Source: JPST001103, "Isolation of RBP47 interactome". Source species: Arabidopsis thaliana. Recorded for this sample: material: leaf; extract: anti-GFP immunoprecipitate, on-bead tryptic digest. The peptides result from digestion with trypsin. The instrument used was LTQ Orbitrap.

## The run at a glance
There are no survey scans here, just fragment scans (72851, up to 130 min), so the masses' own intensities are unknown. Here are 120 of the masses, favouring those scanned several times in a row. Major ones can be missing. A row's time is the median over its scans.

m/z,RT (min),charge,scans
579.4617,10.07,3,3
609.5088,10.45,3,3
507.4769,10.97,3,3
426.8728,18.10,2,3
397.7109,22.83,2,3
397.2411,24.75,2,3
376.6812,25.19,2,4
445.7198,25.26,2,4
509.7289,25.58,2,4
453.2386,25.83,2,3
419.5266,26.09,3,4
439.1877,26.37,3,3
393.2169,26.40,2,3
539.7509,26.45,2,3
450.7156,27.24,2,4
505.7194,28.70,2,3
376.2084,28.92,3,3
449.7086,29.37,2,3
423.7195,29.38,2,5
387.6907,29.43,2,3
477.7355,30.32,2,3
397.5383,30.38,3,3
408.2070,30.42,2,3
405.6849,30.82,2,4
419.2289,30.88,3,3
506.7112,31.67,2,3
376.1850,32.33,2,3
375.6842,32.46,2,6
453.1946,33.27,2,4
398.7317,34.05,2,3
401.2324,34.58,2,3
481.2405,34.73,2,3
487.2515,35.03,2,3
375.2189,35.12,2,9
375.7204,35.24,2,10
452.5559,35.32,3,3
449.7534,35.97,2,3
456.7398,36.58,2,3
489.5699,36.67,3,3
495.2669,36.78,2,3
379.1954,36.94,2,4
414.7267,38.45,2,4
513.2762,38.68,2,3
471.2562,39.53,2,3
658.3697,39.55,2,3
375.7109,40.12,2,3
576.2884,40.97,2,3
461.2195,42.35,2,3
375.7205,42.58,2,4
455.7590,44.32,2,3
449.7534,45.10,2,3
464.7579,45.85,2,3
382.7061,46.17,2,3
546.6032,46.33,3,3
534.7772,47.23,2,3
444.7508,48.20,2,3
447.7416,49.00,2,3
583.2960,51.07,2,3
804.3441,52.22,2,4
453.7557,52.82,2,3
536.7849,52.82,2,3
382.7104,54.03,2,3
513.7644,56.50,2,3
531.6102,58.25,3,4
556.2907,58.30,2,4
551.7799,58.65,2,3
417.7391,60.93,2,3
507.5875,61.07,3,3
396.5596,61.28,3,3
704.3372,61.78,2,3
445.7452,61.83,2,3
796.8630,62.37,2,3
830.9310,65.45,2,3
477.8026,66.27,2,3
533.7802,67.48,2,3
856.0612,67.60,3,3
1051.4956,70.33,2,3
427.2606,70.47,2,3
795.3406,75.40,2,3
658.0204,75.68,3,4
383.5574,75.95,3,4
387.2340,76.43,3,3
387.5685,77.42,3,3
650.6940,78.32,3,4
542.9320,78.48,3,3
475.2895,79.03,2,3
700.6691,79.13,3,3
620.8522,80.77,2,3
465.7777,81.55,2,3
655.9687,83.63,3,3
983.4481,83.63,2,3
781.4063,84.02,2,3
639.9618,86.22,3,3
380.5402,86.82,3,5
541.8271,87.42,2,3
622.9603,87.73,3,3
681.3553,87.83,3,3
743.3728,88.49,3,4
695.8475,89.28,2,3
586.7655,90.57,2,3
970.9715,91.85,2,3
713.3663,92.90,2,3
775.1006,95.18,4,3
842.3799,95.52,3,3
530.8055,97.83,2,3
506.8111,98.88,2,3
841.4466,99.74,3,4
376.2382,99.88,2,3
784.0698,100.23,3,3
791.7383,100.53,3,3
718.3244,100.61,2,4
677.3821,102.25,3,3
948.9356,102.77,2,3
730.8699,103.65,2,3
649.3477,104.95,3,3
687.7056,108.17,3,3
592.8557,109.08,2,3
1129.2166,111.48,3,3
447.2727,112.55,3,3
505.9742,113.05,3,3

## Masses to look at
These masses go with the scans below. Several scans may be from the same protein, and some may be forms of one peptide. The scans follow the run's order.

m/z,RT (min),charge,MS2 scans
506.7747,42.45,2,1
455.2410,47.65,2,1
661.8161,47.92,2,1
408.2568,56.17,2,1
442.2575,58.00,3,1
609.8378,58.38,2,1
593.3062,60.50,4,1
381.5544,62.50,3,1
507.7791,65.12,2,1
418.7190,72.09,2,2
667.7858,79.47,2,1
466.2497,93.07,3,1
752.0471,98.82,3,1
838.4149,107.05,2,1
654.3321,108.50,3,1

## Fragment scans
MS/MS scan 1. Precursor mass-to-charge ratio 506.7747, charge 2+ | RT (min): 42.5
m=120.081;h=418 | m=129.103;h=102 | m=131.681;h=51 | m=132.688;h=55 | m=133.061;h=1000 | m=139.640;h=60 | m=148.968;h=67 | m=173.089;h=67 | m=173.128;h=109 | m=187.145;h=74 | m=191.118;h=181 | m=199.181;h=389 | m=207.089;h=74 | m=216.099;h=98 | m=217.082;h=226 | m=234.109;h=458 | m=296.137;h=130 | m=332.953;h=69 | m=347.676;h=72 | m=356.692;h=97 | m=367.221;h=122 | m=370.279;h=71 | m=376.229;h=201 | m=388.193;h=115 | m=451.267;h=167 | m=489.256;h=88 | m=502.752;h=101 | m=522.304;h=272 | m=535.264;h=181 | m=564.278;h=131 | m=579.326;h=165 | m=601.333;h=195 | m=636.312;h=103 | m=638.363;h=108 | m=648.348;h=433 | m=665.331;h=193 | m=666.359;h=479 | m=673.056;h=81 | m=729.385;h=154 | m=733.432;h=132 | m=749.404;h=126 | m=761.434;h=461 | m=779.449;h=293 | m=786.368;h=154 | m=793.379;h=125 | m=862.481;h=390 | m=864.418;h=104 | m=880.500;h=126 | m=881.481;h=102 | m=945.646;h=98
Putative IDs:
* LISHAGSLTN, probability 0.99
From: Nucleolar protein 56 (At1g56110, A0A178WNA8)
Interpreted peaks: [(133.061, "y1"), (666.359, "b7"), (761.434, "b8-H2O"), (234.109, "y2"), (648.348, "b7-H2O"), (862.481, "b9-H2O"), (199.181, "a2"), (779.449, "b8"), (522.304, "b5"), (217.082, "y2-NH3"), (451.267, "b4"), (579.326, "b6"), (786.368, "y8"), (296.137, "internal SHA"), (638.363, "a7"), (216.099, "y2-H2O")]

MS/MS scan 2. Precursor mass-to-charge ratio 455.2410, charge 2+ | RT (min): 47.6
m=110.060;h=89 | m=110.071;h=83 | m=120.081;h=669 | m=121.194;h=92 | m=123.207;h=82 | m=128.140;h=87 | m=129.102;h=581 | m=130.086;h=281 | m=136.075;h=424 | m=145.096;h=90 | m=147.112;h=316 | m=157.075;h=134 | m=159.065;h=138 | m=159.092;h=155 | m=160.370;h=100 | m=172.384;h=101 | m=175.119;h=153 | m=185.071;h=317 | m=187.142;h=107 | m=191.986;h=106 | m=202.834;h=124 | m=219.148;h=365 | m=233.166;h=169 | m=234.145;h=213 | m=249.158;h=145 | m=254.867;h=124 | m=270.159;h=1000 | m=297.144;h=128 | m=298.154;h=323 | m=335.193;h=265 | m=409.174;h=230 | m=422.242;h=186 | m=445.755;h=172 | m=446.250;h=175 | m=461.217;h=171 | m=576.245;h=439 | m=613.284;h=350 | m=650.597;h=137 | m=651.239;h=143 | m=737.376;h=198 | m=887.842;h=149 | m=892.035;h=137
Putative IDs: none found

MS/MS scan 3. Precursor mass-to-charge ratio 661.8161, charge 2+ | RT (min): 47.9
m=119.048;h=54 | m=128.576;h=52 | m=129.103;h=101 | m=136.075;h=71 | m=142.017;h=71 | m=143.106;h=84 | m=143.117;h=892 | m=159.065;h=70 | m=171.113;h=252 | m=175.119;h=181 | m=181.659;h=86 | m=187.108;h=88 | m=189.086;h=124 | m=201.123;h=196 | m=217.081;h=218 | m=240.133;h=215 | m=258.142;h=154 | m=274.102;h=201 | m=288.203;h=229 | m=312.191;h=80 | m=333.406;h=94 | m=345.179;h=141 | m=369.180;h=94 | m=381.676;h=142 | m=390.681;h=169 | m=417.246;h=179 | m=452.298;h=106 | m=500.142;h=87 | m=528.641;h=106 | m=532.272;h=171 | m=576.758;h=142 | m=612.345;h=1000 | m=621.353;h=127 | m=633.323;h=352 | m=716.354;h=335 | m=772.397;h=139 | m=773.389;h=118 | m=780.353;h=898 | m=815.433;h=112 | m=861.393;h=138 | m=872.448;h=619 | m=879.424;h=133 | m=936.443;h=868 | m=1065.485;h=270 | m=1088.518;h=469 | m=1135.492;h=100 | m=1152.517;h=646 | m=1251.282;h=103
Putative IDs:
* AVSEGVM(ox)TDELR, probability 0.99
From: Nucleolar protein 56 (At1g56110, A0A178WNA8)
Interpreted peaks: [(780.353, "y6"), (143.117, "a2"), (936.443, "y8"), (1152.517, "y10"), (872.448, "y8-CH4SO"), (1088.518, "y10-CH4SO"), (633.323, "y5"), (716.354, "y6-CH4SO"), (1065.485, "y9"), (171.113, "b2"), (288.203, "y2"), (217.081, "internal SE"), (240.133, "b3-H2O"), (274.102, "internal SEG"), (175.119, "y1"), (417.246, "y3"), (532.272, "y4"), (390.681, "y6^2+"), (258.142, "b3"), (381.676, "y6-H2O^2+"), (576.758, "y10^2+"), (879.424, "y7"), (189.086, "internal SE-CO"), (1135.492, "y10-NH3"), (369.180, "b4-H2O"), (187.108, "internal VS")]

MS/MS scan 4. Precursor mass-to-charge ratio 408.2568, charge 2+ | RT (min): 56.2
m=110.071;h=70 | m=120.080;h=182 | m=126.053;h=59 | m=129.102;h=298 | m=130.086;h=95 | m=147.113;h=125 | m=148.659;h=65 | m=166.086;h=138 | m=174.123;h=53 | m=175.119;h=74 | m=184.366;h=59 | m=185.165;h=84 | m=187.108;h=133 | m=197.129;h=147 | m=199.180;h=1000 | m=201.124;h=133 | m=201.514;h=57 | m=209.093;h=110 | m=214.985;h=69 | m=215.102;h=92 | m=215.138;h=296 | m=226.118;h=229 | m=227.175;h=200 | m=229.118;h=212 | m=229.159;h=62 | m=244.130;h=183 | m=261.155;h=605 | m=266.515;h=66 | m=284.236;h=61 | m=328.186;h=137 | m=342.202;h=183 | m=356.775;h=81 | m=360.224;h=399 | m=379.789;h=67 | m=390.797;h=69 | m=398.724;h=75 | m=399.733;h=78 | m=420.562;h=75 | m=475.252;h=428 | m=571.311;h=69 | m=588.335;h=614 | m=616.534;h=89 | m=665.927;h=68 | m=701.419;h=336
Putative IDs:
* ILIDVNK with an M+1 precursor, probability 0.99
From: Glycolate oxidase 2 (GLO2, Q9LRS0)
Interpreted peaks: [(199.180, "a2"), (588.335, "y5"), (261.155, "y2"), (475.252, "y4"), (360.224, "y3"), (701.419, "y6"), (129.102, "y1-H2O"), (229.118, "internal ID"), (227.175, "b2"), (342.202, "internal LID"), (244.130, "y2-NH3"), (328.186, "internal IDV"), (201.124, "internal ID-CO"), (187.108, "internal DV-CO"), (147.113, "y1"), (130.086, "y1-NH3"), (215.102, "internal DV"), (571.311, "y5-NH3")]

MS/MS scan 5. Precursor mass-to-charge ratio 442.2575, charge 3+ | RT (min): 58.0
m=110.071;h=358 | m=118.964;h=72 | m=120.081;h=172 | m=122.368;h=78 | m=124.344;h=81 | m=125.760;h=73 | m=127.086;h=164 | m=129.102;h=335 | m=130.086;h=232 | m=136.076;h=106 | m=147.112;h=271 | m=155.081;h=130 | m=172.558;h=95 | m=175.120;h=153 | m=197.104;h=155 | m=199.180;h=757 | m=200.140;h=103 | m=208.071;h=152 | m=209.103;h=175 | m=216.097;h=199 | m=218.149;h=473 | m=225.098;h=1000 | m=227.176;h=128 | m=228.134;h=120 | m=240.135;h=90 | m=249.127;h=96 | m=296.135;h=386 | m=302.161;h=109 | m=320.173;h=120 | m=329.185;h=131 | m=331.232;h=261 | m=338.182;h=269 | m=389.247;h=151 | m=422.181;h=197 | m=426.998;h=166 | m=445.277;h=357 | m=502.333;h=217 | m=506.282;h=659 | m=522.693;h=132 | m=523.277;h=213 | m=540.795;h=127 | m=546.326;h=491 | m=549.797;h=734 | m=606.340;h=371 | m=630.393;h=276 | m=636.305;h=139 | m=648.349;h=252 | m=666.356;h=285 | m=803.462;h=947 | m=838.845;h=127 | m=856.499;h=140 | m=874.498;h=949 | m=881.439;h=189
Compared with scan 1, the neutral mass is about 312.22 Da heavier. The peaks in common include that scan's b7. Moved by the same mass: that scan's y1 to 445.277 (y4 here), y2 to 546.326 (y5 here).
Putative IDs:
* LISHAGSLTNLAK, probability 0.99
From: Nucleolar protein 56 (At1g56110, A0A178WNA8)
Interpreted peaks: [(225.098, "internal SH"), (874.498, "y9"), (803.462, "y8"), (199.180, "a2"), (549.797, "y11^2+"), (506.282, "y10^2+"), (546.326, "y5"), (218.149, "y2"), (296.135, "internal SHA"), (606.340, "y12^2+"), (110.071, "imm(H)"), (445.277, "y4"), (129.102, "y1-H2O"), (666.356, "b7"), (147.112, "y1"), (338.182, "internal ISH"), (331.232, "y3"), (648.349, "b7-H2O"), (130.086, "y1-NH3"), (216.097, "internal TN"), (209.103, "internal HA"), (197.104, "internal SH-CO"), (227.176, "b2"), (540.795, "y11-H2O^2+"), (320.173, "internal ISH-H2O"), (228.134, "internal NL"), (200.140, "y2-H2O")]

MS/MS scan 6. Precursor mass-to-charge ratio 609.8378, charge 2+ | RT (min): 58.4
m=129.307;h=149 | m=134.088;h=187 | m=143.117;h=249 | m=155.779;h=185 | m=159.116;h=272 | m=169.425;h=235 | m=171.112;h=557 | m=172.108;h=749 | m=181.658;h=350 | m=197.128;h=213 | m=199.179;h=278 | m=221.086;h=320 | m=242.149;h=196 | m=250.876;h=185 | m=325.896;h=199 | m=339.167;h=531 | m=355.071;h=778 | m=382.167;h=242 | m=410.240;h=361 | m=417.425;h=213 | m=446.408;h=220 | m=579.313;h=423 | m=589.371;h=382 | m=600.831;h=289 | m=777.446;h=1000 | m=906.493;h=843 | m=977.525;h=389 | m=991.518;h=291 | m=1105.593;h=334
Putative IDs:
* LGAAESTSLITR, probability 0.99
From: UDP-glucuronic acid decarboxylase 1 (UXS1, Q8VZC0)
Interpreted peaks: [(777.446, "y7"), (906.493, "y8"), (171.112, "b2"), (977.525, "y9"), (589.371, "y5"), (1105.593, "y11"), (600.831, "p-H2O^2+"), (143.117, "a2"), (242.149, "b3")]

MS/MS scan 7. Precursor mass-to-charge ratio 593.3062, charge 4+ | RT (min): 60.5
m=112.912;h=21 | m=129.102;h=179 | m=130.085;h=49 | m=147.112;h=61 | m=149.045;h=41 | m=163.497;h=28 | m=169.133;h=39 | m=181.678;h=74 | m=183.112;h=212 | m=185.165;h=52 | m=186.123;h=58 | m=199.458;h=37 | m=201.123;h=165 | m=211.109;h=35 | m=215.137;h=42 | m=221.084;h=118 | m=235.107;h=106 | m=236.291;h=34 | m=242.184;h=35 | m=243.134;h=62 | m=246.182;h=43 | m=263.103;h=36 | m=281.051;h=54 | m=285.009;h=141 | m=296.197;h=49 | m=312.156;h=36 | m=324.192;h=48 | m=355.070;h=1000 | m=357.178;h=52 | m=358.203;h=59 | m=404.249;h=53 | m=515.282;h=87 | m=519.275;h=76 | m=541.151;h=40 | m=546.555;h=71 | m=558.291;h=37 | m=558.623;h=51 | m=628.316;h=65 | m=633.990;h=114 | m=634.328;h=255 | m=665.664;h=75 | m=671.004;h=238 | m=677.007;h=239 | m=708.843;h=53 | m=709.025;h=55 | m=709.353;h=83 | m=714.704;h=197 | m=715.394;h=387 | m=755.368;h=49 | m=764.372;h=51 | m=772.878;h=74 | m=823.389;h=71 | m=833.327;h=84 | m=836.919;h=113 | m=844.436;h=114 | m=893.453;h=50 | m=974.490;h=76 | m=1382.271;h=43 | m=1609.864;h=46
Putative IDs:
* EVIENLKQEEEGKEPVDASVK, probability 0.99
From: Nucleolar protein 56 (At1g56110, A0A178WNA8)
Interpreted peaks: [(715.394, "y7"), (634.328, "y17^3+ 13C"), (677.007, "y18^3+"), (714.704, "y19^3+"), (129.102, "y1-H2O"), (201.123, "a2"), (633.990, "y17^3+"), (844.436, "y8"), (836.919, "y15^2+"), (515.282, "y10^2+"), (519.275, "y5"), (772.878, "y14^2+"), (147.112, "y1"), (358.203, "y7^2+"), (709.025, "b19^3+"), (404.249, "y4"), (708.843, "y13^2+"), (357.178, "internal IEN"), (764.372, "y14-NH3^2+"), (558.623, "y15^3+ 13C"), (893.453, "y16^2+"), (755.368, "b13-NH3^2+"), (130.085, "y1-NH3"), (324.192, "b3-H2O"), (246.182, "y2"), (558.291, "y15^3+"), (312.156, "internal PVD"), (211.109, "b2-H2O")]

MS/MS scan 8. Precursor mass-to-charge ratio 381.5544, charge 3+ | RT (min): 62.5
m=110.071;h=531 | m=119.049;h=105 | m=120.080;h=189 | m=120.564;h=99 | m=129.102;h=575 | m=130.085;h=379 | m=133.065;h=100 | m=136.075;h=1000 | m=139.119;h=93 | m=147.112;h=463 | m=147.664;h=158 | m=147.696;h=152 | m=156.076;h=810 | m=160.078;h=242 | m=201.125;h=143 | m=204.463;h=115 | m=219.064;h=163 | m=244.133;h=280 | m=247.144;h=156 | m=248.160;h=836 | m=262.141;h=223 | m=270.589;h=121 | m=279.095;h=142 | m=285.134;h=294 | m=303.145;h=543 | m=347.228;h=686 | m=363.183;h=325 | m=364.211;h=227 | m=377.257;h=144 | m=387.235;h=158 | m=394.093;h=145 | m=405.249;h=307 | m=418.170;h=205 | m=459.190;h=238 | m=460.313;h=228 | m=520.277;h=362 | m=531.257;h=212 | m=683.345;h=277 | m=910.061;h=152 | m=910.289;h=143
Putative IDs:
* KLYDYLVTK, probability 0.99
From: Nucleolar protein 56 (At1g56110, A0A178WNA8)
Interpreted peaks: [(136.075, "imm(Y)"), (248.160, "y2"), (347.228, "y3"), (129.102, "y1-H2O"), (147.112, "y1"), (130.085, "y1-NH3"), (520.277, "b4"), (405.249, "b3"), (683.345, "b5"), (460.313, "y4"), (387.235, "b3-H2O"), (377.257, "a3"), (201.125, "internal VT"), (279.095, "internal YD")]

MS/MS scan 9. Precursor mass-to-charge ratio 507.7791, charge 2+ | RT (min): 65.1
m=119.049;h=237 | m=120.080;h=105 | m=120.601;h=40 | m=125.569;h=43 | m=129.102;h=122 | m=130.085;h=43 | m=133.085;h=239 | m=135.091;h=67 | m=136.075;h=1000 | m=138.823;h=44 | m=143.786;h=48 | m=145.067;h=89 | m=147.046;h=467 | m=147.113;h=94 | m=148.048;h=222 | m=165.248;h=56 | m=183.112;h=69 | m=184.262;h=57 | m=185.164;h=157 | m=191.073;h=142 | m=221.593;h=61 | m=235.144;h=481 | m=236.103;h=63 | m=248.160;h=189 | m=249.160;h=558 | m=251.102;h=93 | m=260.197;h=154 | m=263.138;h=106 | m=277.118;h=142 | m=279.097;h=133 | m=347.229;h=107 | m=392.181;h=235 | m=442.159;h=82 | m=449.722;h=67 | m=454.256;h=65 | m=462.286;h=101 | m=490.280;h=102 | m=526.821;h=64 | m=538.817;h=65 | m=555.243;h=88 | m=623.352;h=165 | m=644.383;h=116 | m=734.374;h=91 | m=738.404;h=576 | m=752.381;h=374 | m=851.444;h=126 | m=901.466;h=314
Compared with scan 8, this peptide measures about 128.10 Da lighter. Shared peaks include that scan's y1, y2 and y3. Shifted by that mass: that scan's b4 to 392.181 (b3 here), b5 to 555.243 (b4 here).
Putative IDs:
* LYDYLVTK, probability 0.99
From: Nucleolar protein 56 (At1g56110, A0A178WNA8)
Interpreted peaks: [(136.075, "imm(Y)"), (738.404, "y6"), (249.160, "a2"), (901.466, "y7"), (392.181, "b3"), (248.160, "y2"), (129.102, "y1-H2O"), (347.229, "y3"), (147.113, "y1"), (555.243, "b4"), (442.159, "internal YDY"), (130.085, "y1-NH3")]

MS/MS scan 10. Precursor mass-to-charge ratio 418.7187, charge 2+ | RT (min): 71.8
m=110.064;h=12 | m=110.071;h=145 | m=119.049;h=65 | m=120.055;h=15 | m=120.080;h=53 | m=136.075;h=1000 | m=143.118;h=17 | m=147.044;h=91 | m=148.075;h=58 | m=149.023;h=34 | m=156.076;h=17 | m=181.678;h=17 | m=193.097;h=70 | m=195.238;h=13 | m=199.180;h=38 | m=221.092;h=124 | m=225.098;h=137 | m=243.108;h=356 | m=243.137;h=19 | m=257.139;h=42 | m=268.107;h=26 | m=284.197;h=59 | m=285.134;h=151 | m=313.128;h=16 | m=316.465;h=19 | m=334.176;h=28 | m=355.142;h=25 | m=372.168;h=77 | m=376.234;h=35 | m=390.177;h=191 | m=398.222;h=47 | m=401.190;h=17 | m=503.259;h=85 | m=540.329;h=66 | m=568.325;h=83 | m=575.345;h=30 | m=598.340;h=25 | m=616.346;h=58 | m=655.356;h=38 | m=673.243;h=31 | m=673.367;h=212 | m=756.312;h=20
Putative IDs:
* YGLIFHS, probability 0.99
From: Nucleolar protein 56 (At1g56110, A0A178WNA8)
Interpreted peaks: [(136.075, "imm(Y)"), (243.108, "y2"), (673.367, "y6"), (390.177, "y3"), (285.134, "internal FH"), (110.071, "imm(H)"), (225.098, "y2-H2O"), (221.092, "b2"), (503.259, "y4"), (372.168, "y3-H2O"), (193.097, "a2"), (284.197, "internal GLI"), (616.346, "y5"), (120.080, "imm(F)"), (398.222, "internal IFH"), (257.139, "internal FH-CO"), (655.356, "y6-H2O"), (334.176, "b3"), (598.340, "y5-H2O")]

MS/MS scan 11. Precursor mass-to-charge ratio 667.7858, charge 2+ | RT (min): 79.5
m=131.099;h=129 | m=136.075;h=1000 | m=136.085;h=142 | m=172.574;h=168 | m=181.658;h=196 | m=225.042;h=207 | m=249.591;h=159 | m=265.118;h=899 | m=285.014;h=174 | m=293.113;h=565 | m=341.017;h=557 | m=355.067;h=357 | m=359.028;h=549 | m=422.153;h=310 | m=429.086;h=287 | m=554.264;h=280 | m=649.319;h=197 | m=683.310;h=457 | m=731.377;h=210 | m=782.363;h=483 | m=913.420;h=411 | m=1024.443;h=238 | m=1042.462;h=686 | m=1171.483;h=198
Putative IDs:
* YEEMVEFMEK, probability 0.99
From: 14-3-3-like protein GF14 phi (GRF4, P46077) (or a close relative)
Interpreted peaks: [(136.075, "imm(Y)"), (265.118, "a2"), (1042.462, "y8"), (293.113, "b2"), (782.363, "y6"), (683.310, "y5"), (913.420, "y7"), (422.153, "b3"), (554.264, "y4"), (1024.443, "y8-H2O"), (1171.483, "y9")]

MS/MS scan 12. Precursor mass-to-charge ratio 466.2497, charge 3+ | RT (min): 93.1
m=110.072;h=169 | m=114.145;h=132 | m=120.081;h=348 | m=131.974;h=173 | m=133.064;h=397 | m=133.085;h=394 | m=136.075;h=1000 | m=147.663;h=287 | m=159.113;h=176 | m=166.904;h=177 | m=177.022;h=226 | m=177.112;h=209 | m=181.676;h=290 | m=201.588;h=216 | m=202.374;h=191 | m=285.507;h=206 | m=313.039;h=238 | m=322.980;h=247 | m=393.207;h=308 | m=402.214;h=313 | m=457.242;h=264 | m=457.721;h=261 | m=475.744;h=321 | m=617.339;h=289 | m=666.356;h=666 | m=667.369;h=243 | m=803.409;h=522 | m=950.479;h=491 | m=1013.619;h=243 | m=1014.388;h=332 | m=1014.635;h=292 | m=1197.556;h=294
Putative IDs:
* YGLIFHSSFIGR, probability 0.90
From: Nucleolar protein 56 (At1g56110, A0A178WNA8)
Interpreted peaks: [(136.075, "imm(Y)"), (666.356, "y6"), (803.409, "y7"), (950.479, "y8"), (120.081, "imm(F)"), (475.744, "y8^2+"), (402.214, "y7^2+"), (393.207, "y7-H2O^2+"), (617.339, "y11^2+"), (110.072, "imm(H)")]

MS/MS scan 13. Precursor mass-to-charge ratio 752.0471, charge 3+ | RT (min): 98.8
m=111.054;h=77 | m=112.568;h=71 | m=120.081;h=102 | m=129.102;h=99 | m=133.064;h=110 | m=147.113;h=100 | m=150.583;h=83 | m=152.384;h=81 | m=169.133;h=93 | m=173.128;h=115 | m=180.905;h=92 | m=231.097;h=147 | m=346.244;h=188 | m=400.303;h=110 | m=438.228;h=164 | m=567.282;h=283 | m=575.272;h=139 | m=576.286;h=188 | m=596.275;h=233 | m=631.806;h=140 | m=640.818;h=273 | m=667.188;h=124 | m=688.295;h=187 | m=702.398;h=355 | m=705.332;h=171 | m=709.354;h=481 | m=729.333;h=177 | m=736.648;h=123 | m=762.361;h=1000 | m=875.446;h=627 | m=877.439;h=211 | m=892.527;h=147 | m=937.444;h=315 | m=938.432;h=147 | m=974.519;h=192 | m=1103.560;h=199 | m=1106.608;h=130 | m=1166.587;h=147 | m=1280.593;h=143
Putative IDs:
* LTEDHIPMLTEVLGDEDKAK, probability 0.99
From: Nucleolar protein 56 (At1g56110, A0A178WNA8)
Interpreted peaks: [(762.361, "y7"), (875.446, "y8"), (709.354, "b6"), (937.444, "b8"), (567.282, "b10-H2O^2+"), (640.818, "b11^2+"), (596.275, "b5"), (1103.560, "y10"), (974.519, "y9"), (346.244, "y3"), (576.286, "b10^2+"), (705.332, "y6"), (438.228, "y8^2+"), (231.097, "internal TE"), (631.806, "b11-H2O^2+"), (147.113, "y1"), (129.102, "y1-H2O")]

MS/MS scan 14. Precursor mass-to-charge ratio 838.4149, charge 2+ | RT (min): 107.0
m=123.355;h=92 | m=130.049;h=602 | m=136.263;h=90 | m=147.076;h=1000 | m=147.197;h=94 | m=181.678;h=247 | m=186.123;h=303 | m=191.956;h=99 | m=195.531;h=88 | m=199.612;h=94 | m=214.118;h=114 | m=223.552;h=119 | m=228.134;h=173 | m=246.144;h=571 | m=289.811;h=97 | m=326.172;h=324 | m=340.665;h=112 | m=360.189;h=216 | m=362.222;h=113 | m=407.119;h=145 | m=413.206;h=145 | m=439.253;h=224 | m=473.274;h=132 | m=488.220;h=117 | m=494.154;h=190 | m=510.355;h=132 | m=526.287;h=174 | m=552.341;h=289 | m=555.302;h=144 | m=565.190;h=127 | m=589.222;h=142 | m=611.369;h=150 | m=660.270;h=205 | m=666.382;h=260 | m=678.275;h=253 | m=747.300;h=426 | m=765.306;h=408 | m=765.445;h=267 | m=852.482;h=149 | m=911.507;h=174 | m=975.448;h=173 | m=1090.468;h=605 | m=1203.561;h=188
Putative IDs:
* ASM(ox)GSDLSPLDLINVQ, probability 0.99
From: Nucleolar protein 56 (At1g56110, A0A178WNA8)
Interpreted peaks: [(147.076, "y1"), (1090.468, "b11"), (130.049, "y1-NH3"), (246.144, "y2"), (747.300, "b8-H2O"), (765.306, "b8"), (326.172, "internal PLD"), (186.123, "internal NV-CO"), (552.341, "internal PLDLI"), (666.382, "internal PLDLIN"), (678.275, "b7"), (439.253, "internal PLDL"), (360.189, "y3"), (660.270, "b7-H2O"), (1203.561, "b12"), (911.507, "y8"), (228.134, "y2-H2O"), (975.448, "b10"), (407.119, "internal M(ox)GSD"), (473.274, "y4"), (565.190, "b6"), (214.118, "internal NV")]

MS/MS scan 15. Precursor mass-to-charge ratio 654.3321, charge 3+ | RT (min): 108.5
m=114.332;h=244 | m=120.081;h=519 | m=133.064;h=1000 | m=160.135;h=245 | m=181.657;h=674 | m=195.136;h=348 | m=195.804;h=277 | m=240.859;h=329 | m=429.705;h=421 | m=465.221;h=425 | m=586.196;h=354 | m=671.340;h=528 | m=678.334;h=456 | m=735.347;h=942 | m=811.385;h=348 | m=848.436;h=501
Putative IDs:
* M(ox)SDIAPNLAALIGEM(ox)VGAR, probability 0.60
* something else, probability 0.40
From: Nucleolar protein 56 (At1g56110, A0A178WNA8), if the peptide is right
Interpreted peaks: [(735.347, "y7"), (848.436, "y8"), (678.334, "y6")]

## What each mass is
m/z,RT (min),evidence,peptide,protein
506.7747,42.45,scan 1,LISHAGSLTN,Nucleolar protein 56 (A0A178WNA8)
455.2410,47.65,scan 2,unknown,-
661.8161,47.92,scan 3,AVSEGVM(ox)TDELR,Nucleolar protein 56 (A0A178WNA8)
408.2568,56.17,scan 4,ILIDVNK with an M+1 precursor,GLO2
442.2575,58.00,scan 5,LISHAGSLTNLAK,Nucleolar protein 56 (A0A178WNA8)
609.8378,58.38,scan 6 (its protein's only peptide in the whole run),LGAAESTSLITR,UXS1 (rests on one peptide)
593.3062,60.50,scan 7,EVIENLKQEEEGKEPVDASVK,Nucleolar protein 56 (A0A178WNA8)
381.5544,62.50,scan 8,KLYDYLVTK,Nucleolar protein 56 (A0A178WNA8)
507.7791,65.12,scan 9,LYDYLVTK,Nucleolar protein 56 (A0A178WNA8)
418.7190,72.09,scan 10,YGLIFHS,Nucleolar protein 56 (A0A178WNA8)
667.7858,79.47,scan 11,YEEMVEFMEK,GRF4 (or a close relative)
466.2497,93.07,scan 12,YGLIFHSSFIGR,Nucleolar protein 56 (A0A178WNA8)
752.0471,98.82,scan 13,LTEDHIPMLTEVLGDEDKAK,Nucleolar protein 56 (A0A178WNA8)
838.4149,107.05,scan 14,ASM(ox)GSDLSPLDLINVQ,Nucleolar protein 56 (A0A178WNA8)
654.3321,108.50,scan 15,M(ox)SDIAPNLAALIGEM(ox)VGAR (uncertain),"Nucleolar protein 56 (A0A178WNA8), if the peptide is right"

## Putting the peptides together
- Scans 1, 3, 5, 7, 8, 9, 10, 12, 13 and 14: 10 peptides of Nucleolar protein 56 (At1g56110, A0A178WNA8). These scans cover residues 65-76, 226-245, 253-268, 283-291, 311-323, 351-362 and 426-446 of its 522 residues. Scan 15 may belong here too.